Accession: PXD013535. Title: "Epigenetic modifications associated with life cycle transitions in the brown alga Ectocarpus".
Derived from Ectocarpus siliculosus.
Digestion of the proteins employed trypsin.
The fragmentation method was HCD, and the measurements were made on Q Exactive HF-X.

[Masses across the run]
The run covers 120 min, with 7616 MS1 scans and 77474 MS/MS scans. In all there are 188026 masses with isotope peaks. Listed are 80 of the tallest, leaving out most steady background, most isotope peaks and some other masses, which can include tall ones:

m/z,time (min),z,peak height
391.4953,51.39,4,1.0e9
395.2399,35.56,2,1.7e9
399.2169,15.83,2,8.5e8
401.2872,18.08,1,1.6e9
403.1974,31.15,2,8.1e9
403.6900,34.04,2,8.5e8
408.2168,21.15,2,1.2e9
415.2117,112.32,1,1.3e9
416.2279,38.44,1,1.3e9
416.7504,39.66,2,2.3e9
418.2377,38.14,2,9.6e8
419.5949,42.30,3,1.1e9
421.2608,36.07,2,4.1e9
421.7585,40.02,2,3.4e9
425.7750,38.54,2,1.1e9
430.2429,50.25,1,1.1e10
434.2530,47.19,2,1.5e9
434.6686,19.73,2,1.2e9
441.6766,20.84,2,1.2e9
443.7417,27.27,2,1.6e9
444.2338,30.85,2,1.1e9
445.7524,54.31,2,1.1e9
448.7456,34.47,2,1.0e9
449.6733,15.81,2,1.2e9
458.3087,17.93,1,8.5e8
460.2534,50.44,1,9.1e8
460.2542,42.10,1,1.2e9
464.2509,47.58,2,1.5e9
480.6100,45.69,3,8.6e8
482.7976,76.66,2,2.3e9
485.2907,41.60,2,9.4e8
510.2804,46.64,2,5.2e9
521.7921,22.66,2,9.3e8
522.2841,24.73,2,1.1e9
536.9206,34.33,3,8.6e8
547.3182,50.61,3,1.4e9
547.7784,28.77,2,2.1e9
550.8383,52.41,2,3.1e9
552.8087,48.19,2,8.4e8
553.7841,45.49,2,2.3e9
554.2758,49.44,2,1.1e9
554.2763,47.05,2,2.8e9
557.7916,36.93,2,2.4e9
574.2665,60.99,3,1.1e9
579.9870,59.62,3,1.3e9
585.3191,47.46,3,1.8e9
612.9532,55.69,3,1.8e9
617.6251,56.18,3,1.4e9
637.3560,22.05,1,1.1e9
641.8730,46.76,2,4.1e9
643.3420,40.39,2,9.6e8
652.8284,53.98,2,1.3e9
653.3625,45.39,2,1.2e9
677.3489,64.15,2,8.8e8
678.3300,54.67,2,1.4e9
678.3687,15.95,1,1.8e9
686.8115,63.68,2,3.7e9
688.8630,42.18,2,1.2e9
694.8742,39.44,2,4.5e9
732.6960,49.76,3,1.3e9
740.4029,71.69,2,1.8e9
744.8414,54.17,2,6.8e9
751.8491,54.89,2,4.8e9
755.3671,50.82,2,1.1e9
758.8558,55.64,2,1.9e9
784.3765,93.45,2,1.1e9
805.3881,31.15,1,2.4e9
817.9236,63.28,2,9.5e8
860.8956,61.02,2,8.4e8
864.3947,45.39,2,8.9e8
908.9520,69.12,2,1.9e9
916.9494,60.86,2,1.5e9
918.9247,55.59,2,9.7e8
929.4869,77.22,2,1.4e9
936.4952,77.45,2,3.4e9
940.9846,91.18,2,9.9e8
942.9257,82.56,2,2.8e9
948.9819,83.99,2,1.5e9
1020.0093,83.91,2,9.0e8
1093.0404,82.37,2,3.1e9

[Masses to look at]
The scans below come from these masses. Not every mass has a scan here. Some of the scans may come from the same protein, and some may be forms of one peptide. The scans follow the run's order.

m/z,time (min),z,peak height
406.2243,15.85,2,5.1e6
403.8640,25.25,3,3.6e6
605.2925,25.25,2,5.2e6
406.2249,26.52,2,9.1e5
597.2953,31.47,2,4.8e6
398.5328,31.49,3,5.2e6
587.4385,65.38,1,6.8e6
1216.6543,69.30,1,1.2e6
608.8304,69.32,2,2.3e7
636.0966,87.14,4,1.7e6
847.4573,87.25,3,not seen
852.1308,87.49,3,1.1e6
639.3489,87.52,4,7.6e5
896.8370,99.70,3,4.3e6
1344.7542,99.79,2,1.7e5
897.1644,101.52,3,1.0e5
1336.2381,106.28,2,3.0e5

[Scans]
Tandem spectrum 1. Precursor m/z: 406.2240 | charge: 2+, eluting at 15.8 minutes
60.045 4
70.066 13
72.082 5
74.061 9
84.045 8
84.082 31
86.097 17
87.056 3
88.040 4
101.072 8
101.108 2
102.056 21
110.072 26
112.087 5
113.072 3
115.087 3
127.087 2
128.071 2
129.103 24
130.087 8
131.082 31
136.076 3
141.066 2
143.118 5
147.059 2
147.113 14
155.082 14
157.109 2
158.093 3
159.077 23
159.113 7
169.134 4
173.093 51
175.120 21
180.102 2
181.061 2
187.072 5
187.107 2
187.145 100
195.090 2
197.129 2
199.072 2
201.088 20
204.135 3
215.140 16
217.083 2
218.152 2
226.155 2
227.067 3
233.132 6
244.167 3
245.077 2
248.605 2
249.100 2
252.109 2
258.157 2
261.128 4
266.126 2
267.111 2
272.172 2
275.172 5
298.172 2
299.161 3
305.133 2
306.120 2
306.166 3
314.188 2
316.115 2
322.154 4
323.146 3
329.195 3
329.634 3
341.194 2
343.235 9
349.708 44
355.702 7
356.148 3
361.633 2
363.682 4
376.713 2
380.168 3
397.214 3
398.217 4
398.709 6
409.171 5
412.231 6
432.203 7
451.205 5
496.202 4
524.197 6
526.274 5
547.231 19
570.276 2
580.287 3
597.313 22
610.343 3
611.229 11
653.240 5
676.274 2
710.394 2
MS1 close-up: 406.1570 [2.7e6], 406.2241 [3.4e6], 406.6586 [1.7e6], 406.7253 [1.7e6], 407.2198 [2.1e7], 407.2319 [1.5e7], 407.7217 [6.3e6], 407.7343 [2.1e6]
What it could be:
1. TLANHGAK, confident
Source protein: 2,3-dihydro-2,3-dihydroxybenzoate dehydrogenase (mxcC, D8LFB6)
Fragment assignments: y1+ at 147.113; y2+ at 218.152; y3+ at 275.172; y4+ at 412.231; y5+ at 526.274; y6+ at 597.313; y6++ at 299.161; y7+ at 710.394; y7++ at 355.702; b2+ at 215.140; y1-H2O+ at 129.103; y1-NH3+ at 130.087; y6-NH3+ at 580.287; b2-H2O+ at 197.129; a1+ at 74.061; a2+ at 187.145; int. HGA at 266.126; int. ANH at 323.146; int. ANHG at 380.168; immonium K-NH3 at 84.082; immonium L/I at 86.097; immonium N at 87.056; immonium K at 101.108; immonium H at 110.072

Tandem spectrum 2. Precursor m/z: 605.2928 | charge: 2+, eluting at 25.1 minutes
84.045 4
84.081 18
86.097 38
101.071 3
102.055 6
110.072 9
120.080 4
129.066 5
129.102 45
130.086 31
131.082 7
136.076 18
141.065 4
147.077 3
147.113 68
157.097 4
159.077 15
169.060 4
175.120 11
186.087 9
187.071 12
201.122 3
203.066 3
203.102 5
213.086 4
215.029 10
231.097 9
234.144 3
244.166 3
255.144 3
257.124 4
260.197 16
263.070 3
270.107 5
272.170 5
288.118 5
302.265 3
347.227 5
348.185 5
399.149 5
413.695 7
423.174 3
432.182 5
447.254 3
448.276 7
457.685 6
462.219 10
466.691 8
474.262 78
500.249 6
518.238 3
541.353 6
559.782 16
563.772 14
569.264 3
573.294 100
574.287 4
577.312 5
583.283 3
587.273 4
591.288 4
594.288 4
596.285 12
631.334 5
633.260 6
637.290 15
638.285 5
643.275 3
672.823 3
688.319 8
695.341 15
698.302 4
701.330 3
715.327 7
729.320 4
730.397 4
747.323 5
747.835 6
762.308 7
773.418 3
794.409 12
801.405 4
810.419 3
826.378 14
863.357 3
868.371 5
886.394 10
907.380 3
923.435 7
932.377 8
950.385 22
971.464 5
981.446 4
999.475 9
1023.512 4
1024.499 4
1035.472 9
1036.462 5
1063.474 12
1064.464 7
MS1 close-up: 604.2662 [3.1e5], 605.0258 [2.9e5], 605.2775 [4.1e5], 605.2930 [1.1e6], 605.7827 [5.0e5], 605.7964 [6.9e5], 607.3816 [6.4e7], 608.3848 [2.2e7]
What it could be:
1. M[+15.9949]DVRDETSIK, confident
Source protein: 2,3-dihydro-2,3-dihydroxybenzoate dehydrogenase (mxcC, D8LFB6)
Fragment assignments: y1+ at 147.113; y2+ at 260.197; y3+ at 347.227; y4+ at 448.276; y5+ at 577.312; y8++ at 474.262; b2+ at 263.070; b4+ at 518.238; b5+ at 633.260; b6+ at 762.308; b7+ at 863.357; b7++ at 432.182; b8+ at 950.385; b9+ at 1063.474; y1-H2O+ at 129.102; y1-NH3+ at 130.086; b5-CH4SO+ at 569.264; b7-H2O++ at 423.174; b8-CH4SO+ at 886.394; b8-H2O+ at 932.377; b8-H2O++ at 466.691; b9-CH4SO+ at 999.475; a9+ at 1035.472; prec-CH4SO++ at 573.294; prec-H2O++ at 596.285; int. VRDE at 500.249; immonium E-H2O at 84.045; immonium K-NH3 at 84.081; immonium L/I at 86.097; immonium E at 102.055
Apparently also in the isolation window: GETEVTM[+15.9949]VNSK/2 at m/z 605.78, with b2+ at 187.071; y2+ at 234.144; b3+ at 288.118; y3+ at 348.185; y4+ at 447.254; y5+ at 594.288; y6+ at 695.341; y7+ at 794.409; y9+ at 1024.499

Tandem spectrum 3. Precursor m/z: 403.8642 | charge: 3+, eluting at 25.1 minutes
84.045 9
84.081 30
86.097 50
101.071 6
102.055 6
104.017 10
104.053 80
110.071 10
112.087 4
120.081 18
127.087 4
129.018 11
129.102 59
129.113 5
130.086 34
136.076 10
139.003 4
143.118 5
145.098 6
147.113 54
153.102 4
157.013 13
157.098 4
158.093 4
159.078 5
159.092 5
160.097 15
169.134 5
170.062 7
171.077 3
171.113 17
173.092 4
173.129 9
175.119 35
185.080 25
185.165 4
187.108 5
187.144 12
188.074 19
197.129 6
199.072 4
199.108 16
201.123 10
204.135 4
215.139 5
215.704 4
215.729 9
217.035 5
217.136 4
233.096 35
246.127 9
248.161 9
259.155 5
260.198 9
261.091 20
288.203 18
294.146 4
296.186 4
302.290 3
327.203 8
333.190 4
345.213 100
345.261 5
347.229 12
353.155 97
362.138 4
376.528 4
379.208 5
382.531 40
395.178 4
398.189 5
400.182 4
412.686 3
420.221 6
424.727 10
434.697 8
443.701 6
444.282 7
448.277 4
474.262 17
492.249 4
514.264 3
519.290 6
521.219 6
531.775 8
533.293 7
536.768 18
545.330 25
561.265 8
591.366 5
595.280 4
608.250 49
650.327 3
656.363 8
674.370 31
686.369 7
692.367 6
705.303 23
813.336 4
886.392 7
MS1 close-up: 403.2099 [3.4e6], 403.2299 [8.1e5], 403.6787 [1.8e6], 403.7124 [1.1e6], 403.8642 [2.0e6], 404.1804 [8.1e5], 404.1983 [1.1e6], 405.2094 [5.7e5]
Same neutral mass as scan 2, in a different charge state and at about the same time. The peaks in common include scan 2's y1+, y2+, y3+, y4+ and y8++.
What it could be:
1. M[+15.9949]DVRDETSIK, confident
Source protein: 2,3-dihydro-2,3-dihydroxybenzoate dehydrogenase (mxcC, D8LFB6)
Fragment assignments: y1+ at 147.113; y2+ at 260.198; y3+ at 347.229; y4+ at 448.277; y7++ at 424.727; y8++ at 474.262; y9++ at 531.775; b3+ at 362.138; y1-H2O+ at 129.102; y1-NH3+ at 130.086; b2-CH4SO+ at 199.072; b8-CH4SO+ at 886.392; prec-CH4SO+++ at 382.531; prec-NH3+++ at 398.189; immonium E-H2O at 84.045; immonium K-NH3 at 84.081; immonium L/I at 86.097; immonium E at 102.055; immonium M at 104.053; immonium R-NH3 at 112.087; immonium R at 129.113
Apparently also in the isolation window: METVPTK/2 at m/z 403.21, with y2+ at 248.161; b2+ at 261.091; y3+ at 345.213; y4+ at 444.282; y5+ at 545.330; y6+ at 674.370

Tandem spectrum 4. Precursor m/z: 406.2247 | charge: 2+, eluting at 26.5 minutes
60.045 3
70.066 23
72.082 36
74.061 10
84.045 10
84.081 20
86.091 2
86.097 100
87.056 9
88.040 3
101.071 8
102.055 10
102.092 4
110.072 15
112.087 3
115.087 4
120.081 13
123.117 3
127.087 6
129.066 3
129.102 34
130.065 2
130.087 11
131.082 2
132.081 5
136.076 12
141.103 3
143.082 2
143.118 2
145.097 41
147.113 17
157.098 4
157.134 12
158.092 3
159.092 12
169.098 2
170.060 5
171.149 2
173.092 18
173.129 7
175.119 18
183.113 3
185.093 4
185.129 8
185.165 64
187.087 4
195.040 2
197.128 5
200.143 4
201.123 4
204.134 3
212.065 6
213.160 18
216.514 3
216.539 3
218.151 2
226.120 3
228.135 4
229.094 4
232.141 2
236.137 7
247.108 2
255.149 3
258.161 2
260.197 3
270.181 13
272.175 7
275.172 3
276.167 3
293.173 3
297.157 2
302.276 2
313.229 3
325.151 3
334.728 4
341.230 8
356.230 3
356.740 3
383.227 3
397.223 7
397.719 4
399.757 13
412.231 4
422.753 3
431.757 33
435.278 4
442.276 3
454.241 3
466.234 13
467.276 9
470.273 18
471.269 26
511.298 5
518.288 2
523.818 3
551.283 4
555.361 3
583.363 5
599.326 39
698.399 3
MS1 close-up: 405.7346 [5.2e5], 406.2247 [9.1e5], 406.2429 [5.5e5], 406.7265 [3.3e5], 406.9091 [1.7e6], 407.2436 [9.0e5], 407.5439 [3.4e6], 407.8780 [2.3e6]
The same precursor as scan 1, but 11 min later. Shared peaks include that scan's y1+, y2+, y3+ and y4+.
What it could be:
1. TLANHGAK, fairly confident
Source protein: 2,3-dihydro-2,3-dihydroxybenzoate dehydrogenase (mxcC, D8LFB6)
Fragment assignments: y1+ at 147.113; y2+ at 218.151; y3+ at 275.172; y4+ at 412.231; y1-H2O+ at 129.102; y1-NH3+ at 130.087; y2-NH3+ at 201.123; b2-H2O+ at 197.128; a1+ at 74.061; prec-H2O++ at 397.223; prec-NH3++ at 397.719; immonium K-NH3 at 84.081; immonium L/I at 86.097; immonium N at 87.056; immonium H at 110.072

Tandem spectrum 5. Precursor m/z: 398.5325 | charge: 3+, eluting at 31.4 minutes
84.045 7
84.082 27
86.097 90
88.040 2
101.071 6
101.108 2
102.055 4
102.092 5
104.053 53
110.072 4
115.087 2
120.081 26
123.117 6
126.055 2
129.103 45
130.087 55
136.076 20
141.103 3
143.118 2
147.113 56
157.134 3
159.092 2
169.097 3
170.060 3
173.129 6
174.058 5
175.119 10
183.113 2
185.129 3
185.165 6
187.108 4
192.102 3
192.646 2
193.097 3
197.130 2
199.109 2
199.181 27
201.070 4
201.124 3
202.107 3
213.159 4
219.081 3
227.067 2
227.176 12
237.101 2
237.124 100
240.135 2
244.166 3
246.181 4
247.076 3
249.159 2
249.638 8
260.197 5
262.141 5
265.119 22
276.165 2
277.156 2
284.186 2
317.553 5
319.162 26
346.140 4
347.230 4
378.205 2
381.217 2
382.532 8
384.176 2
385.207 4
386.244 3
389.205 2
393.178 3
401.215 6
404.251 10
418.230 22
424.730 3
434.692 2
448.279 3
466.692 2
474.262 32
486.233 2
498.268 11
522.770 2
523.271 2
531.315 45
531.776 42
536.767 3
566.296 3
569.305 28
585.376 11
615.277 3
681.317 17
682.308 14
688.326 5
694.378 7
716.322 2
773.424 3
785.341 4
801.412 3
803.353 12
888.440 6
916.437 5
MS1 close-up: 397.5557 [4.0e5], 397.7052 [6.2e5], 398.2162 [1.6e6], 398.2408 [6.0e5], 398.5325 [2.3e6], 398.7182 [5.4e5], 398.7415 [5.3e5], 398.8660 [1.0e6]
Compared with scan 3, this peptide measures about 16.00 Da lighter. The peaks in common include that scan's y1+, y2+, y3+, y4+, y7++, y8++ and y9++. Shifted by that mass: that scan's b3+ to 346.140.
What it could be:
1. MDVRDETSIK, confident
Source protein: 2,3-dihydro-2,3-dihydroxybenzoate dehydrogenase (mxcC, D8LFB6)
Fragment assignments: y1+ at 147.113; y2+ at 260.197; y3+ at 347.230; y4+ at 448.279; y7++ at 424.730; y8++ at 474.262; y9++ at 531.776; b2+ at 247.076; b3+ at 346.140; y1-H2O+ at 129.103; y1-NH3+ at 130.087; y9-H2O++ at 522.770; a2+ at 219.081; int. DVRD at 486.233; immonium E-H2O at 84.045; immonium K-NH3 at 84.082; immonium L/I at 86.097; immonium D at 88.040; immonium K at 101.108; immonium E at 102.055; immonium M at 104.053; y9-H2O++ isotope at 523.271
Apparently also in the isolation window: TYLVGDK/2 at m/z 398.22, with y2+ at 262.141; b2+ at 265.119; y3+ at 319.162; b3+ at 378.205; y4+ at 418.230; y5+ at 531.315; y6+ at 694.378

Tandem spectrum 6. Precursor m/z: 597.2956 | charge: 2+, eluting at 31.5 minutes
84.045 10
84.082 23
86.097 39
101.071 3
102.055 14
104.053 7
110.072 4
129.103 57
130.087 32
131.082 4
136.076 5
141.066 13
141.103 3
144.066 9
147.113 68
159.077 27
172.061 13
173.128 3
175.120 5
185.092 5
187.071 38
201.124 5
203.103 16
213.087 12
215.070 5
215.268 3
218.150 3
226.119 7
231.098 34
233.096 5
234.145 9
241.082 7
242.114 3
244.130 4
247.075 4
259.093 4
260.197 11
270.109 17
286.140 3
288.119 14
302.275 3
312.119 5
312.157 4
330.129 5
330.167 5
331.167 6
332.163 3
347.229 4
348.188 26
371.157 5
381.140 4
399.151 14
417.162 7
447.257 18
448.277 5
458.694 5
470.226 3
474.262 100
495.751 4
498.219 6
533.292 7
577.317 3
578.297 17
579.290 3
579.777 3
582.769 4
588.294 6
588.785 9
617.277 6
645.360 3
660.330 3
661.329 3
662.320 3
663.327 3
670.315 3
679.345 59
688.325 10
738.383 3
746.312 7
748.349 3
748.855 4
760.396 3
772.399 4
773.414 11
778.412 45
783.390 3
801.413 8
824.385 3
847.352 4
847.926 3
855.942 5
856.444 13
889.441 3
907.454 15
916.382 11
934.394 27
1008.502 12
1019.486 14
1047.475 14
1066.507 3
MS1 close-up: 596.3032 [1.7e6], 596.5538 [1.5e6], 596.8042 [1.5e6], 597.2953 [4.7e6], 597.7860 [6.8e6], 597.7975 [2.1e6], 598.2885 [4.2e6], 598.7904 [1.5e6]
Same neutral mass as scan 5, at another charge and at about the same time. The peaks in common include scan 5's b2+, y1+, y2+, y3+, y4+ and y8++.
What it could be:
1. MDVRDETSIK, confident
Source protein: 2,3-dihydro-2,3-dihydroxybenzoate dehydrogenase (mxcC, D8LFB6)
Fragment assignments: y1+ at 147.113; y2+ at 260.197; y3+ at 347.229; y4+ at 448.277; y5+ at 577.317; y8++ at 474.262; b2+ at 247.075; b5+ at 617.277; b6+ at 746.312; b8+ at 934.394; b9+ at 1047.475; y1-H2O+ at 129.103; y1-NH3+ at 130.087; b8-H2O+ at 916.382; b8-H2O++ at 458.694; a9+ at 1019.486; prec-H2O++ at 588.294; prec-NH3++ at 588.785; immonium E-H2O at 84.045; immonium K-NH3 at 84.082; immonium L/I at 86.097; immonium E at 102.055; immonium M at 104.053
Apparently also in the isolation window: GETEVTMVNSK/2 at m/z 597.78, with b2+ at 187.071; y2+ at 234.145; b3+ at 288.119; y3+ at 348.188; b4+ at 417.162; y4+ at 447.257; y5+ at 578.297; y6+ at 679.345; y7+ at 778.412; y8+ at 907.454; y9+ at 1008.502

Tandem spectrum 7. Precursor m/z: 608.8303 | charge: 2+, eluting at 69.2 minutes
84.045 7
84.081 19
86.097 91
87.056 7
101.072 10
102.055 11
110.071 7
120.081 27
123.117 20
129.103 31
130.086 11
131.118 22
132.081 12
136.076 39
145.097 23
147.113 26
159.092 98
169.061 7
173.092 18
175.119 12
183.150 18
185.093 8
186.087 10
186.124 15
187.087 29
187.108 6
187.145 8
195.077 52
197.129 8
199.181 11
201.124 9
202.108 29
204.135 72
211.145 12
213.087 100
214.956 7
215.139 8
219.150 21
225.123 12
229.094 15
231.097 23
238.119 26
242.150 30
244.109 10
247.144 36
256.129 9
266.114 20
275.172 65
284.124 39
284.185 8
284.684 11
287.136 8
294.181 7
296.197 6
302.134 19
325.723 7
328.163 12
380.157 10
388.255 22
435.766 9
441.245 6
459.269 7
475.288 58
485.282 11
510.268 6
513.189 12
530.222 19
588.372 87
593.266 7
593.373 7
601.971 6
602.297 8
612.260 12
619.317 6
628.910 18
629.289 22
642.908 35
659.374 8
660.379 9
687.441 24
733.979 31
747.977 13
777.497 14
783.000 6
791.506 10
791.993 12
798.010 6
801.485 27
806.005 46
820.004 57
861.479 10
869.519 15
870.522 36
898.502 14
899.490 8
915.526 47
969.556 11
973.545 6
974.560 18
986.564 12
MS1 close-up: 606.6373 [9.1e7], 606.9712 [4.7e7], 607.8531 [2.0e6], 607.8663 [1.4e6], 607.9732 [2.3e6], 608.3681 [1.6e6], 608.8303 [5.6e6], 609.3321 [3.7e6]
What it could be:
1. [+42.0106]-STANNVLSLAGK, confident
Source protein: 2,3-dihydro-2,3-dihydroxybenzoate dehydrogenase (mxcC, D8LFB6)
Fragment assignments: y1+ at 147.113; y2+ at 204.135; y3+ at 275.172; y4+ at 388.255; y5+ at 475.288; y6+ at 588.372; y7+ at 687.441; y8+ at 801.485; y9+ at 915.526; y10+ at 986.564; b2+ at 231.097; b3+ at 302.134; b5+ at 530.222; b6+ at 629.289; y1-H2O+ at 129.103; y1-NH3+ at 130.086; y2-H2O+ at 186.124; y2-NH3+ at 187.108; y9-NH3+ at 898.502; b2-H2O+ at 213.087; b3-H2O+ at 284.124; b5-NH3+ at 513.189; b6-NH3+ at 612.260; a1+ at 102.055; int. LAG at 242.150; int. TAN at 287.136; int. NNV at 328.163; int. NNVL at 441.245; immonium K-NH3 at 84.081; immonium L/I at 86.097; immonium N at 87.056

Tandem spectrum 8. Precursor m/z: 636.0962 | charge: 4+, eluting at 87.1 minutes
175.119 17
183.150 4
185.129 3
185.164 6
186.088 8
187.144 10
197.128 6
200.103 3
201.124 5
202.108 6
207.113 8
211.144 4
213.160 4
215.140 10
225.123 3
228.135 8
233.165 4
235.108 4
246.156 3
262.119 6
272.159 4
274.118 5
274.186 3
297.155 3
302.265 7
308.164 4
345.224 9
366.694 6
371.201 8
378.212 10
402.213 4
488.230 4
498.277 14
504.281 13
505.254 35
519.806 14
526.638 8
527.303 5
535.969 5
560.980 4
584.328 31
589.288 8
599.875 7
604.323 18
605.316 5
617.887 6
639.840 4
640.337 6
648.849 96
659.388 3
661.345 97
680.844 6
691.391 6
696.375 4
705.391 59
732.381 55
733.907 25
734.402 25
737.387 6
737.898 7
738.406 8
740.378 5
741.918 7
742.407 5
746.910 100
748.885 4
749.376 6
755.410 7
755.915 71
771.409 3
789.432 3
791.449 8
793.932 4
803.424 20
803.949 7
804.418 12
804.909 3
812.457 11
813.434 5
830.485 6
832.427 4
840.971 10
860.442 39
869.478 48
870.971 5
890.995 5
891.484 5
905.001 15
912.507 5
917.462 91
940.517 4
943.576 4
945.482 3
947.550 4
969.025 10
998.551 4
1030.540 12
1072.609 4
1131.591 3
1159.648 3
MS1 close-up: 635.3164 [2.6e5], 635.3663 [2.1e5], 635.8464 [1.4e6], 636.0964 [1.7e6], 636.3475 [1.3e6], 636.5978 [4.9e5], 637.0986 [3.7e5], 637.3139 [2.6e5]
What it could be:
1. RVDRLDALVEELTLGGAAGVC[+57.0215]AVR with an M+1 precursor, confident
Source protein: 2,3-dihydro-2,3-dihydroxybenzoate dehydrogenase (mxcC, D8LFB6)
Fragment assignments: y1+ at 175.119; y2+ at 274.186; y3+ at 345.224; y4+ at 505.254; y5+ at 604.323; y6+ at 661.345; y7+ at 732.381; y7++ at 366.694; y8+ at 803.424; y8++ at 402.213; y9+ at 860.442; y10+ at 917.462; y11+ at 1030.540; y12+ at 1131.591; b3+ at 371.201; b4+ at 527.303; b6+ at 755.410; b6++ at 378.212; b9++ at 519.806; b10++ at 584.328; b11++ at 648.849; b12++ at 705.391; b13++ at 755.915; b13+++ at 504.281; b14++ at 812.457; b15++ at 840.971; b15+++ at 560.980; b16++ at 869.478; b17++ at 905.001; b18++ at 940.517; b19++ at 969.025; y4-NH3+ at 488.230; b11-H2O++ at 639.840; b11-NH3++ at 640.337; b13-H2O++ at 746.910; b14-NH3++ at 803.949; int. AL at 185.129; int. LV-CO at 185.164; int. GGA at 186.088; int. LT-CO at 187.144; int. LT-H2O at 197.128; int. GAA at 200.103; int. LV at 213.160; int. LT at 215.140; int. LGG at 228.135; int. TLG at 272.159

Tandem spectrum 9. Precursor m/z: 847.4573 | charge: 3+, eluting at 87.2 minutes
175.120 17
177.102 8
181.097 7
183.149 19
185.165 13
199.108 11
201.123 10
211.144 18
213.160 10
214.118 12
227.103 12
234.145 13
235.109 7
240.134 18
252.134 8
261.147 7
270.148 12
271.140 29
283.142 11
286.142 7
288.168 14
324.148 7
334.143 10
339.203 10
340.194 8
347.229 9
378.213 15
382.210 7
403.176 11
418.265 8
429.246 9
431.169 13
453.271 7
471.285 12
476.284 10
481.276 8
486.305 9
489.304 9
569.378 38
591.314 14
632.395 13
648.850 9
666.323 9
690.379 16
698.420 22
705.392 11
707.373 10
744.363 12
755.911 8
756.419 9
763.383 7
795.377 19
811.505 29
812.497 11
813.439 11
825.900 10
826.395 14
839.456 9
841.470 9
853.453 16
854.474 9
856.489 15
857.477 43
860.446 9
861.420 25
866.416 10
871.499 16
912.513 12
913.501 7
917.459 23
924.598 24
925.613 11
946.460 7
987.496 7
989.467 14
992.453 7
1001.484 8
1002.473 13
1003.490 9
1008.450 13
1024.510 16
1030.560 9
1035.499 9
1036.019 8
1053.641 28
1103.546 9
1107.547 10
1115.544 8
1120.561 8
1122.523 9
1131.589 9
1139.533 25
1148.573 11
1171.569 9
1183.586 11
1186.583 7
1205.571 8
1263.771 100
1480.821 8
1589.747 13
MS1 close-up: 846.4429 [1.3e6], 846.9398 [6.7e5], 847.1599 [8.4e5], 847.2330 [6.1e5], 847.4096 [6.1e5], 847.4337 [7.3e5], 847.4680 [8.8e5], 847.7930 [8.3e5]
What it could be:
1. RVDRLDALVEELTLGGAAGVC[+57.0215]AVR, fairly confident
Source protein: 2,3-dihydro-2,3-dihydroxybenzoate dehydrogenase (mxcC, D8LFB6)
Fragment assignments: y1+ at 175.120; y9+ at 860.446; y10+ at 917.459; y11+ at 1030.560; y12+ at 1131.589; b6++ at 378.213; b11++ at 648.850; b12++ at 705.392; b13++ at 755.911; b3-H2O++ at 177.102; prec-H2O+++ at 841.470; b13++ isotope at 756.419
Apparently also in the isolation window: VNGC[+57.0215]PIELLEPAILR/2 at m/z 847.47, with b2+ at 214.118; b3+ at 271.140; b4+ at 431.169; y5+ at 569.378; y6+ at 698.420; y7+ at 811.505; y11+ at 1263.771; y13+ at 1480.821

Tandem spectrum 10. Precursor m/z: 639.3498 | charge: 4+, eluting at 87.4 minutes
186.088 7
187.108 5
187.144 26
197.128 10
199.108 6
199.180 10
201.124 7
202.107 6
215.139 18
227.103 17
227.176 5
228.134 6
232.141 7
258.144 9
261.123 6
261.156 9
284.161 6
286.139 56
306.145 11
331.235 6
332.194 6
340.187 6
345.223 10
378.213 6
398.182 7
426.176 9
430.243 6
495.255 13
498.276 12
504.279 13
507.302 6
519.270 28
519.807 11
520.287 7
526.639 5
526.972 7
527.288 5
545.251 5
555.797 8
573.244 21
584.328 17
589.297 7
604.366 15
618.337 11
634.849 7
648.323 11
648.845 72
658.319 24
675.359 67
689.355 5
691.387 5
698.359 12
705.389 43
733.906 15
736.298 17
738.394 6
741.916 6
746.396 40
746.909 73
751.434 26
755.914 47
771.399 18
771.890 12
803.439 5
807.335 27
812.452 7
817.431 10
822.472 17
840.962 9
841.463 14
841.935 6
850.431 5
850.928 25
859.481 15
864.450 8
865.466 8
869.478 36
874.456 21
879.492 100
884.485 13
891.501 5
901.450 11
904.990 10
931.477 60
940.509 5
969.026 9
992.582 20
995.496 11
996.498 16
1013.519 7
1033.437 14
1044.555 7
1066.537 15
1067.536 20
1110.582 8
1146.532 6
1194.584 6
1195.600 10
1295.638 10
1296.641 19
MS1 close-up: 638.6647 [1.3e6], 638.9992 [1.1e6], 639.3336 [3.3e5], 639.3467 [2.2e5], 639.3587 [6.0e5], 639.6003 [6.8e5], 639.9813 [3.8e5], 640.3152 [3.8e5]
Against scan 9, the neutral mass is about 14.02 Da heavier. The peaks in common include scan 9's b6++, b11++, b12++ and b13++. Shifted by that mass: that scan's y9+ to 874.456, y10+ to 931.477.
What it could be:
1. RVDRLDALVEELTLGGAAGVC[+71.0371]AVR, leaning
Source protein: 2,3-dihydro-2,3-dihydroxybenzoate dehydrogenase (mxcC, D8LFB6), if the peptide is right
Fragment assignments: y3+ at 345.223; y4+ at 519.270; y5+ at 618.337; y6+ at 675.359; y7+ at 746.396; y8+ at 817.431; y9+ at 874.456; y10+ at 931.477; y11+ at 1044.555; b6++ at 378.213; b9++ at 519.807; b10++ at 584.328; b11++ at 648.845; b12++ at 705.389; b13++ at 755.914; b13+++ at 504.279; b14++ at 812.452; b15++ at 840.962; b16++ at 869.478; b17++ at 904.990; b18++ at 940.509; b19++ at 969.026; b6-NH3+ at 738.394; b13-H2O++ at 746.909; b14-H2O++ at 803.439; prec-H2O++++ at 634.849; int. GGA at 186.088; int. LGG at 228.134; b15++ isotope at 841.463

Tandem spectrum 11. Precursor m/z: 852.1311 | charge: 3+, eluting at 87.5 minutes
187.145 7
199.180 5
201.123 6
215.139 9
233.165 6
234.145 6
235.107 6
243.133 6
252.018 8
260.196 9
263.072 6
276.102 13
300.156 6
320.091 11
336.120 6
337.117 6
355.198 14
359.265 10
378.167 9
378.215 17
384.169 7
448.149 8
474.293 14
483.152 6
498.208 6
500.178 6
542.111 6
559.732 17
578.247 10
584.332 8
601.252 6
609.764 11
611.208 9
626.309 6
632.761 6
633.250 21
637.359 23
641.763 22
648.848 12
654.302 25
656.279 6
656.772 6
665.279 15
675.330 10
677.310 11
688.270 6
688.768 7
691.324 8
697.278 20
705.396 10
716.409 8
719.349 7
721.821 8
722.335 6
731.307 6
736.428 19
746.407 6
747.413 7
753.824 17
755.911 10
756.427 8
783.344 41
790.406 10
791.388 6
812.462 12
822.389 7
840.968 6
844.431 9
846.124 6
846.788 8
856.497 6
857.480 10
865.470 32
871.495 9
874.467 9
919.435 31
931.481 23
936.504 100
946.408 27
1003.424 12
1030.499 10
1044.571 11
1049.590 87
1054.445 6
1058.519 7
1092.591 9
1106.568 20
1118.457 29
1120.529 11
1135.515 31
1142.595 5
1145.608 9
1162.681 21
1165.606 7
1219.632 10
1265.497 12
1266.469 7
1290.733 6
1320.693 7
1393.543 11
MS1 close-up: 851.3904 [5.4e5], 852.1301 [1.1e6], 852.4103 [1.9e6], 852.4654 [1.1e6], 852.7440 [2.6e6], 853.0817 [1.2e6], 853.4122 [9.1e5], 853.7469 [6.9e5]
What it could be:
1. RVDRLDALVEELTLGGAAGVC[+57.0215]AVR[+14.0157], doubtful
Source protein: 2,3-dihydro-2,3-dihydroxybenzoate dehydrogenase (mxcC, D8LFB6), if the peptide is right
Fragment assignments: y7+ at 746.407; y9+ at 874.467; y10+ at 931.481; y11+ at 1044.571; y12+ at 1145.608; y21++ at 1092.591; b6++ at 378.215; b10++ at 584.332; b11++ at 648.848; b12++ at 705.396; b13++ at 755.911; b14++ at 812.462; b15++ at 840.968; b13-NH3++ at 747.413; prec-H2O+++ at 846.124

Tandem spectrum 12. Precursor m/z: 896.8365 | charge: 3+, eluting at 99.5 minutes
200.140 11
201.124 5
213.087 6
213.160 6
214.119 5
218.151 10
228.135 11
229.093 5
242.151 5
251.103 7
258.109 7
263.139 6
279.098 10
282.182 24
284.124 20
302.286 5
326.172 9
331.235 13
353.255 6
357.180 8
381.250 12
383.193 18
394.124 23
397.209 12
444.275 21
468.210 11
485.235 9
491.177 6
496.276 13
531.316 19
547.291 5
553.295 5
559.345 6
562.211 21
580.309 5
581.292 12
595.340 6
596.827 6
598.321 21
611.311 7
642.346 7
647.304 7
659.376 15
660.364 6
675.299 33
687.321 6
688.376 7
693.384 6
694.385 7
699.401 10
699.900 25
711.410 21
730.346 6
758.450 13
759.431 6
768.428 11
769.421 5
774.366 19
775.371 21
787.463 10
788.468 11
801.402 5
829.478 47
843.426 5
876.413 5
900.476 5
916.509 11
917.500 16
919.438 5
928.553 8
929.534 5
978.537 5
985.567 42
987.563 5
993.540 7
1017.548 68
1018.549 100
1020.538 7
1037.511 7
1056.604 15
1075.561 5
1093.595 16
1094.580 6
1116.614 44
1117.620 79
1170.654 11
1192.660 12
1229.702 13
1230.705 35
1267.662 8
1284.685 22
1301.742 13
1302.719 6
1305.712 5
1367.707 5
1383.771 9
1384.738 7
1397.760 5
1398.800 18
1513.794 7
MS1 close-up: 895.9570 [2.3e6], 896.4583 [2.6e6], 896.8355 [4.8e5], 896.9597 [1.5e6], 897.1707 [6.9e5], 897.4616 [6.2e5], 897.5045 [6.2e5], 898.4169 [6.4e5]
What it could be:
1. QVEQILGPIDVLVNNAGVAVQSPSLK, confident
Source protein: 2,3-dihydro-2,3-dihydroxybenzoate dehydrogenase (mxcC, D8LFB6)
Fragment assignments: y4+ at 444.275; y5+ at 531.316; y6+ at 659.376; y7+ at 758.450; y8+ at 829.478; y9+ at 928.553; y10+ at 985.567; y11+ at 1056.604; y12+ at 1170.654; y13+ at 1284.685; y14+ at 1383.771; b2+ at 228.135; b3+ at 357.180; b4+ at 485.235; b5+ at 598.321; b6+ at 711.410; b7+ at 768.428; b10+ at 1093.595; b11+ at 1192.660; y6-NH3+ at 642.346; y13-NH3+ at 1267.662; b4-NH3+ at 468.210; b5-H2O+ at 580.309; b5-NH3+ at 581.292; b6-H2O+ at 693.384; b6-NH3+ at 694.385; b10-H2O+ at 1075.561; a2+ at 200.140; int. PID at 326.172; int. ILGP at 381.250; int. GPID at 383.193
Apparently also in the isolation window: YDDPALVTEVEDILAK/2 at m/z 895.96, with y2+ at 218.151; b2+ at 279.098; y3+ at 331.235; b3+ at 394.124; b4+ at 491.177; y5+ at 559.345; b6+ at 675.299; b7+ at 774.366; y7+ at 787.463; y9+ at 1017.548; y10+ at 1116.614; y11+ at 1229.702

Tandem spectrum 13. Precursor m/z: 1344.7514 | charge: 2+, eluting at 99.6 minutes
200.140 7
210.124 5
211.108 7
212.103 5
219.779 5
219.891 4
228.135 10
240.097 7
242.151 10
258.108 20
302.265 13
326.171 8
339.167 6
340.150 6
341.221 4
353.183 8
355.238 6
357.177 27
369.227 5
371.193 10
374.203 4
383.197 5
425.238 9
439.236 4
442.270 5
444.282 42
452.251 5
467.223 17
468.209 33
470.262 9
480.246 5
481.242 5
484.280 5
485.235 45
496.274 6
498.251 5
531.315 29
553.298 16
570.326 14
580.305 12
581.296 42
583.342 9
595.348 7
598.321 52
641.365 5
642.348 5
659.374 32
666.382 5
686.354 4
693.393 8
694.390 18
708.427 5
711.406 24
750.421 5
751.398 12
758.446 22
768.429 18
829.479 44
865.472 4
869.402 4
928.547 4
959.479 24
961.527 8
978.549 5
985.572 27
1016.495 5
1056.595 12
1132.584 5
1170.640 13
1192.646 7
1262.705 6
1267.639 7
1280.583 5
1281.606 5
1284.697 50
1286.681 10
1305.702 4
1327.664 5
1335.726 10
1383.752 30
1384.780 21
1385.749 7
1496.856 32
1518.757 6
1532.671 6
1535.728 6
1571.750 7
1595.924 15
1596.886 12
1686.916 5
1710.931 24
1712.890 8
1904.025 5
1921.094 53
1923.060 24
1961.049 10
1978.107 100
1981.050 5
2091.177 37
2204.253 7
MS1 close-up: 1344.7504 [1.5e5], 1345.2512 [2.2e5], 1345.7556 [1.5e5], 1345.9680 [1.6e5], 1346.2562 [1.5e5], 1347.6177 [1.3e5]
The same neutral mass as scan 12, in a different charge state and at about the same time. Recurring here: scan 12's y7+, y8+, y9+, y10+, y11+, y12+, y13+ and y14+.
What it could be:
1. QVEQILGPIDVLVNNAGVAVQSPSLK, confident
Source protein: 2,3-dihydro-2,3-dihydroxybenzoate dehydrogenase (mxcC, D8LFB6)
Fragment assignments: y4+ at 444.282; y5+ at 531.315; y6+ at 659.374; y7+ at 758.446; y8+ at 829.479; y9+ at 928.547; y10+ at 985.572; y11+ at 1056.595; y12+ at 1170.640; y13+ at 1284.697; y14+ at 1383.752; y15+ at 1496.856; y16+ at 1595.924; y17+ at 1710.931; y19+ at 1921.094; y20+ at 1978.107; y21+ at 2091.177; y22+ at 2204.253; b2+ at 228.135; b3+ at 357.177; b4+ at 485.235; b5+ at 598.321; b6+ at 711.406; b7+ at 768.429; b8+ at 865.472; b9+ at 978.549; b11+ at 1192.646; y6-H2O+ at 641.365; y6-NH3+ at 642.348; y19-NH3+ at 1904.025; y20-NH3+ at 1961.049; b2-H2O+ at 210.124; b2-NH3+ at 211.108; b3-H2O+ at 339.167; b3-NH3+ at 340.150; b4-H2O+ at 467.223; b4-NH3+ at 468.209; b5-H2O+ at 580.305; b5-NH3+ at 581.296; b6-H2O+ at 693.393; b6-NH3+ at 694.390; b7-H2O+ at 750.421; b7-NH3+ at 751.398; b9-NH3+ at 961.527; b16-NH3+ at 1686.916; a2+ at 200.140; a5+ at 570.326; prec-H2O++ at 1335.726; int. EQ-H2O at 240.097; int. QI at 242.151; int. EQ at 258.108; int. PID at 326.171; int. EQI-H2O at 353.183; int. EQI at 371.193; int. PIDV at 425.238; int. VEQI at 470.262; int. EQIL at 484.280

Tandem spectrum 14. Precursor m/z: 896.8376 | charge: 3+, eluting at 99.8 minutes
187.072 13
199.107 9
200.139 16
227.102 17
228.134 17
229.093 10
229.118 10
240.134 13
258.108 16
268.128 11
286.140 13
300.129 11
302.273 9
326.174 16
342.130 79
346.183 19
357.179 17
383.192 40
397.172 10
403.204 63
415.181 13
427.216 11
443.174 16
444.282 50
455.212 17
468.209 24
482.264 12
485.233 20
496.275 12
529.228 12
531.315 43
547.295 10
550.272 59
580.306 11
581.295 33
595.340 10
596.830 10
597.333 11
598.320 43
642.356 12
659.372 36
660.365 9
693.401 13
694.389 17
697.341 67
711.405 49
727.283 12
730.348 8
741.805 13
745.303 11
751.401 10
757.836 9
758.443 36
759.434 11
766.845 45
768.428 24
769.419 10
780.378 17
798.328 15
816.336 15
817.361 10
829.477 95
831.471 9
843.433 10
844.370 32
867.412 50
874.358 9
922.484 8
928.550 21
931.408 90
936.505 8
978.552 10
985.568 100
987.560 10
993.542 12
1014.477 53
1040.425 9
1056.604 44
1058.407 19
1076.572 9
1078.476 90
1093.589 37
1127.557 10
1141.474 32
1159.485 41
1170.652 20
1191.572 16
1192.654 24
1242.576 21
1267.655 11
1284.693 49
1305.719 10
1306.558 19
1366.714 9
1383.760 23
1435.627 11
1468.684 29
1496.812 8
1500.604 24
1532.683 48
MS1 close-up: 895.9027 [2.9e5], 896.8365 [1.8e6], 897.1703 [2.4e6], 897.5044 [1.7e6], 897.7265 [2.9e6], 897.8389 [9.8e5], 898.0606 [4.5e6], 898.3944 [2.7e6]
Same neutral mass as scan 13, in a different charge state and at about the same time. Shared peaks include that scan's y7+, y8+, y9+, y10+, y11+, y12+, y13+ and y14+.
What it could be:
1. QVEQILGPIDVLVNNAGVAVQSPSLK, confident
Source protein: 2,3-dihydro-2,3-dihydroxybenzoate dehydrogenase (mxcC, D8LFB6)
Fragment assignments: y4+ at 444.282; y5+ at 531.315; y6+ at 659.372; y7+ at 758.443; y8+ at 829.477; y9+ at 928.550; y10+ at 985.568; y11+ at 1056.604; y12+ at 1170.652; y13+ at 1284.693; y14+ at 1383.760; b2+ at 228.134; b3+ at 357.179; b4+ at 485.233; b5+ at 598.320; b6+ at 711.405; b7+ at 768.428; b10+ at 1093.589; b11+ at 1192.654; y13-NH3+ at 1267.655; b4-NH3+ at 468.209; b5-H2O+ at 580.306; b5-NH3+ at 581.295; b7-NH3+ at 751.401; b10-NH3+ at 1076.572; a2+ at 200.139; int. NNA at 300.129; int. GPID at 383.192
Apparently also in the isolation window: EGVESEGGAGGQTPEDIFSM[+15.9949]FFGGGGR/3 at m/z 897.73, with b2+ at 187.072; b3+ at 286.140; y4+ at 346.183; y5+ at 403.204; b4+ at 415.181; y6+ at 550.272; y7+ at 697.341; b8+ at 745.303; b9+ at 816.336; y9+ at 931.408; y10+ at 1078.476; b13+ at 1159.485; y13+ at 1435.627; b16+ at 1500.604; y14+ at 1532.683

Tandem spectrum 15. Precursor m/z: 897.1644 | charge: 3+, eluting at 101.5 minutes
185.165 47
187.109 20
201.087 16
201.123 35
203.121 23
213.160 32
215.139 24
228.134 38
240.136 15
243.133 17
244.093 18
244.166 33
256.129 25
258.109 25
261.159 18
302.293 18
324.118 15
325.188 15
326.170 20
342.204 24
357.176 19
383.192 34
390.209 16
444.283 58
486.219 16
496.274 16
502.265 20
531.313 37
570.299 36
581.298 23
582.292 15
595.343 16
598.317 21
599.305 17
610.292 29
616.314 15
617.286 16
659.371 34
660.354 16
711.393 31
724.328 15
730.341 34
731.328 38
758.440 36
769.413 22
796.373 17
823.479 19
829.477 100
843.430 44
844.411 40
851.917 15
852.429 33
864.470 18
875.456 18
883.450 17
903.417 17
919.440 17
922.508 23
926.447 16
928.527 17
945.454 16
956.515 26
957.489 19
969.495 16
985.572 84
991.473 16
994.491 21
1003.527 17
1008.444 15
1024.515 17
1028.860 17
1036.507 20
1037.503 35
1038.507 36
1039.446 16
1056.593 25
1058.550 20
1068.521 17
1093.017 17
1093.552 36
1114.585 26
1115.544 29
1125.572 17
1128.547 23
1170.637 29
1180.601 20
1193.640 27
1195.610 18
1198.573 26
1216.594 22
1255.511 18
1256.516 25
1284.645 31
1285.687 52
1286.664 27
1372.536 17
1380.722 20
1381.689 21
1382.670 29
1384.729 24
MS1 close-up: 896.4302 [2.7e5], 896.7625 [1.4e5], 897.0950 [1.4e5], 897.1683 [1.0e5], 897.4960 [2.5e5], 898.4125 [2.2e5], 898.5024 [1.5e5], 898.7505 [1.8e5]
Compared with scan 14, the neutral mass is about 0.98 Da heavier. Shared peaks include that scan's y4+, y5+, y6+, y7+, y8+, y10+, y11+ and y12+. Shifted by that mass: scan 14's b4+ to 486.219, b5+ to 599.305, b7+ to 769.413, b11+ to 1193.640.
What it could be:
1. QVEQ[+0.9840]ILGPIDVLVNNAGVAVQSPSLK, leaning
2. QVEQILGPIDVLVN[+0.9840]NAGVAVQSPSLK, doubtful
Source protein: 2,3-dihydro-2,3-dihydroxybenzoate dehydrogenase (mxcC, D8LFB6)
Fragment assignments (first sequence): y4+ at 444.283; y5+ at 531.313; y6+ at 659.371; y7+ at 758.440; y8+ at 829.477; y10+ at 985.572; y11+ at 1056.593; y12+ at 1170.637; b2+ at 228.134; b3+ at 357.176; b4+ at 486.219; b5+ at 599.305; b7+ at 769.413; b11+ at 1193.640; b5-H2O+ at 581.298; int. PID at 326.170; int. GPID at 383.192

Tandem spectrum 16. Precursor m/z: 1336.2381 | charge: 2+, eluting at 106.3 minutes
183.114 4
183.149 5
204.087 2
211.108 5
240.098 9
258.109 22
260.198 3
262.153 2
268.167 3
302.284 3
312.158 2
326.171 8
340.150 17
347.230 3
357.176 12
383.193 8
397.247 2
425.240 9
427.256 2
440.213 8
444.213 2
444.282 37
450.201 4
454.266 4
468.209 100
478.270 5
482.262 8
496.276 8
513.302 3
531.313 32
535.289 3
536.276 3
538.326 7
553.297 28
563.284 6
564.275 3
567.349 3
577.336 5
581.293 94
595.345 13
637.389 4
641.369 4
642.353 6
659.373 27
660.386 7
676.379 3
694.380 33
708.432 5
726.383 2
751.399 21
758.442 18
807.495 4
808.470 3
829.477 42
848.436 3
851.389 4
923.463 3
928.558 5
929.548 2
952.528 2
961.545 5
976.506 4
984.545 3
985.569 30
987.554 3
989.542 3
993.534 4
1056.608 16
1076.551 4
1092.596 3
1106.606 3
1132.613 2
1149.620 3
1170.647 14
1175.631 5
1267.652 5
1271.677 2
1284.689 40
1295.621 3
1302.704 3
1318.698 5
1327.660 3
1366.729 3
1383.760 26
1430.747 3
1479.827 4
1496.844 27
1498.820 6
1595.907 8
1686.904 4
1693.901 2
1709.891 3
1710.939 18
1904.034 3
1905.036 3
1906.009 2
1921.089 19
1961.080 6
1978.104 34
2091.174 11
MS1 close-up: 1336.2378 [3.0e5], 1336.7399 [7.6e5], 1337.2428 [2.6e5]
Compared with scan 12, this peptide measures about 17.03 Da lighter. Shared peaks include that scan's y6+, y7+, y8+, y10+, y11+, y12+, y13+ and y14+. Shifted by that mass: that scan's b2+ to 211.108, b3+ to 340.150, b4+ to 468.209, b5+ to 581.293, b6+ to 694.380.
What it could be:
1. [-17.0265]-QVEQILGPIDVLVNNAGVAVQSPSLK, confident
Source protein: 2,3-dihydro-2,3-dihydroxybenzoate dehydrogenase (mxcC, D8LFB6)
Fragment assignments: y2+ at 260.198; y3+ at 347.230; y4+ at 444.282; y5+ at 531.313; y6+ at 659.373; y7+ at 758.442; y8+ at 829.477; y10+ at 985.569; y11+ at 1056.608; y12+ at 1170.647; y13+ at 1284.689; y14+ at 1383.760; y15+ at 1496.844; y16+ at 1595.907; y17+ at 1710.939; y19+ at 1921.089; y20+ at 1978.104; y21+ at 2091.174; b2+ at 211.108; b3+ at 340.150; b4+ at 468.209; b5+ at 581.293; b6+ at 694.380; b7+ at 751.399; b11+ at 1175.631; b16+ at 1686.904; y4-NH3+ at 427.256; y5-H2O+ at 513.302; y14-NH3+ at 1366.729; y15-NH3+ at 1479.827; y17-NH3+ at 1693.901; y19-NH3+ at 1904.034; y19-NH3++ at 952.528; y20-NH3+ at 1961.080; b4-H2O+ at 450.201; b5-H2O+ at 563.284; a2+ at 183.114; a3+ at 312.158; a4+ at 440.213; a5+ at 553.297; int. EQ-H2O at 240.098; int. EQ at 258.109; int. LGP at 268.167; int. PID at 326.171; int. VEQ at 357.176; int. GPID at 383.193; int. PIDV at 425.240; int. PIDVL at 538.326; int. PIDVLV at 637.389; y19-NH3+ isotope at 1905.036

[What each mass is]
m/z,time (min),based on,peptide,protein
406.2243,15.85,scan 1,TLANHGAK,mxcC
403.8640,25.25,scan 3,M[+15.9949]DVRDETSIK,mxcC
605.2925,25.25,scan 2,M[+15.9949]DVRDETSIK,mxcC
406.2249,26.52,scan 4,TLANHGAK,mxcC
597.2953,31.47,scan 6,MDVRDETSIK,mxcC
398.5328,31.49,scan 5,MDVRDETSIK,mxcC
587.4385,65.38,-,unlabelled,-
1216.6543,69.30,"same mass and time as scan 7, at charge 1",[+42.0106]-STANNVLSLAGK,mxcC
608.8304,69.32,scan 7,[+42.0106]-STANNVLSLAGK,mxcC
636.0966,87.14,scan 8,RVDRLDALVEELTLGGAAGVC[+57.0215]AVR with an M+1 precursor,mxcC
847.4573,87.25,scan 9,RVDRLDALVEELTLGGAAGVC[+57.0215]AVR,mxcC
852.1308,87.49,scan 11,RVDRLDALVEELTLGGAAGVC[+57.0215]AVR[+14.0157] (only a guess),"mxcC, if the peptide is right"
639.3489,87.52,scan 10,RVDRLDALVEELTLGGAAGVC[+71.0371]AVR (uncertain),"mxcC, if the peptide is right"
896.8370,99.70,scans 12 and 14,QVEQILGPIDVLVNNAGVAVQSPSLK,mxcC
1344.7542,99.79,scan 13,QVEQILGPIDVLVNNAGVAVQSPSLK,mxcC
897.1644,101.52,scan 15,QVEQ[+0.9840]ILGPIDVLVNNAGVAVQSPSLK (site uncertain),mxcC
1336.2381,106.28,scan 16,[-17.0265]-QVEQILGPIDVLVNNAGVAVQSPSLK,mxcC

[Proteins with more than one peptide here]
- Scans 1, 2, 3, 4, 5, 6, 7, 8, 9, 12, 13, 14, 15 and 16: 5 peptides of 2,3-dihydro-2,3-dihydroxybenzoate dehydrogenase (mxcC, D8LFB6). These scans cover residues 2-13, 31-38, 45-78 and 83-108 of its 260 residues. Scans 10 and 11 may belong here too.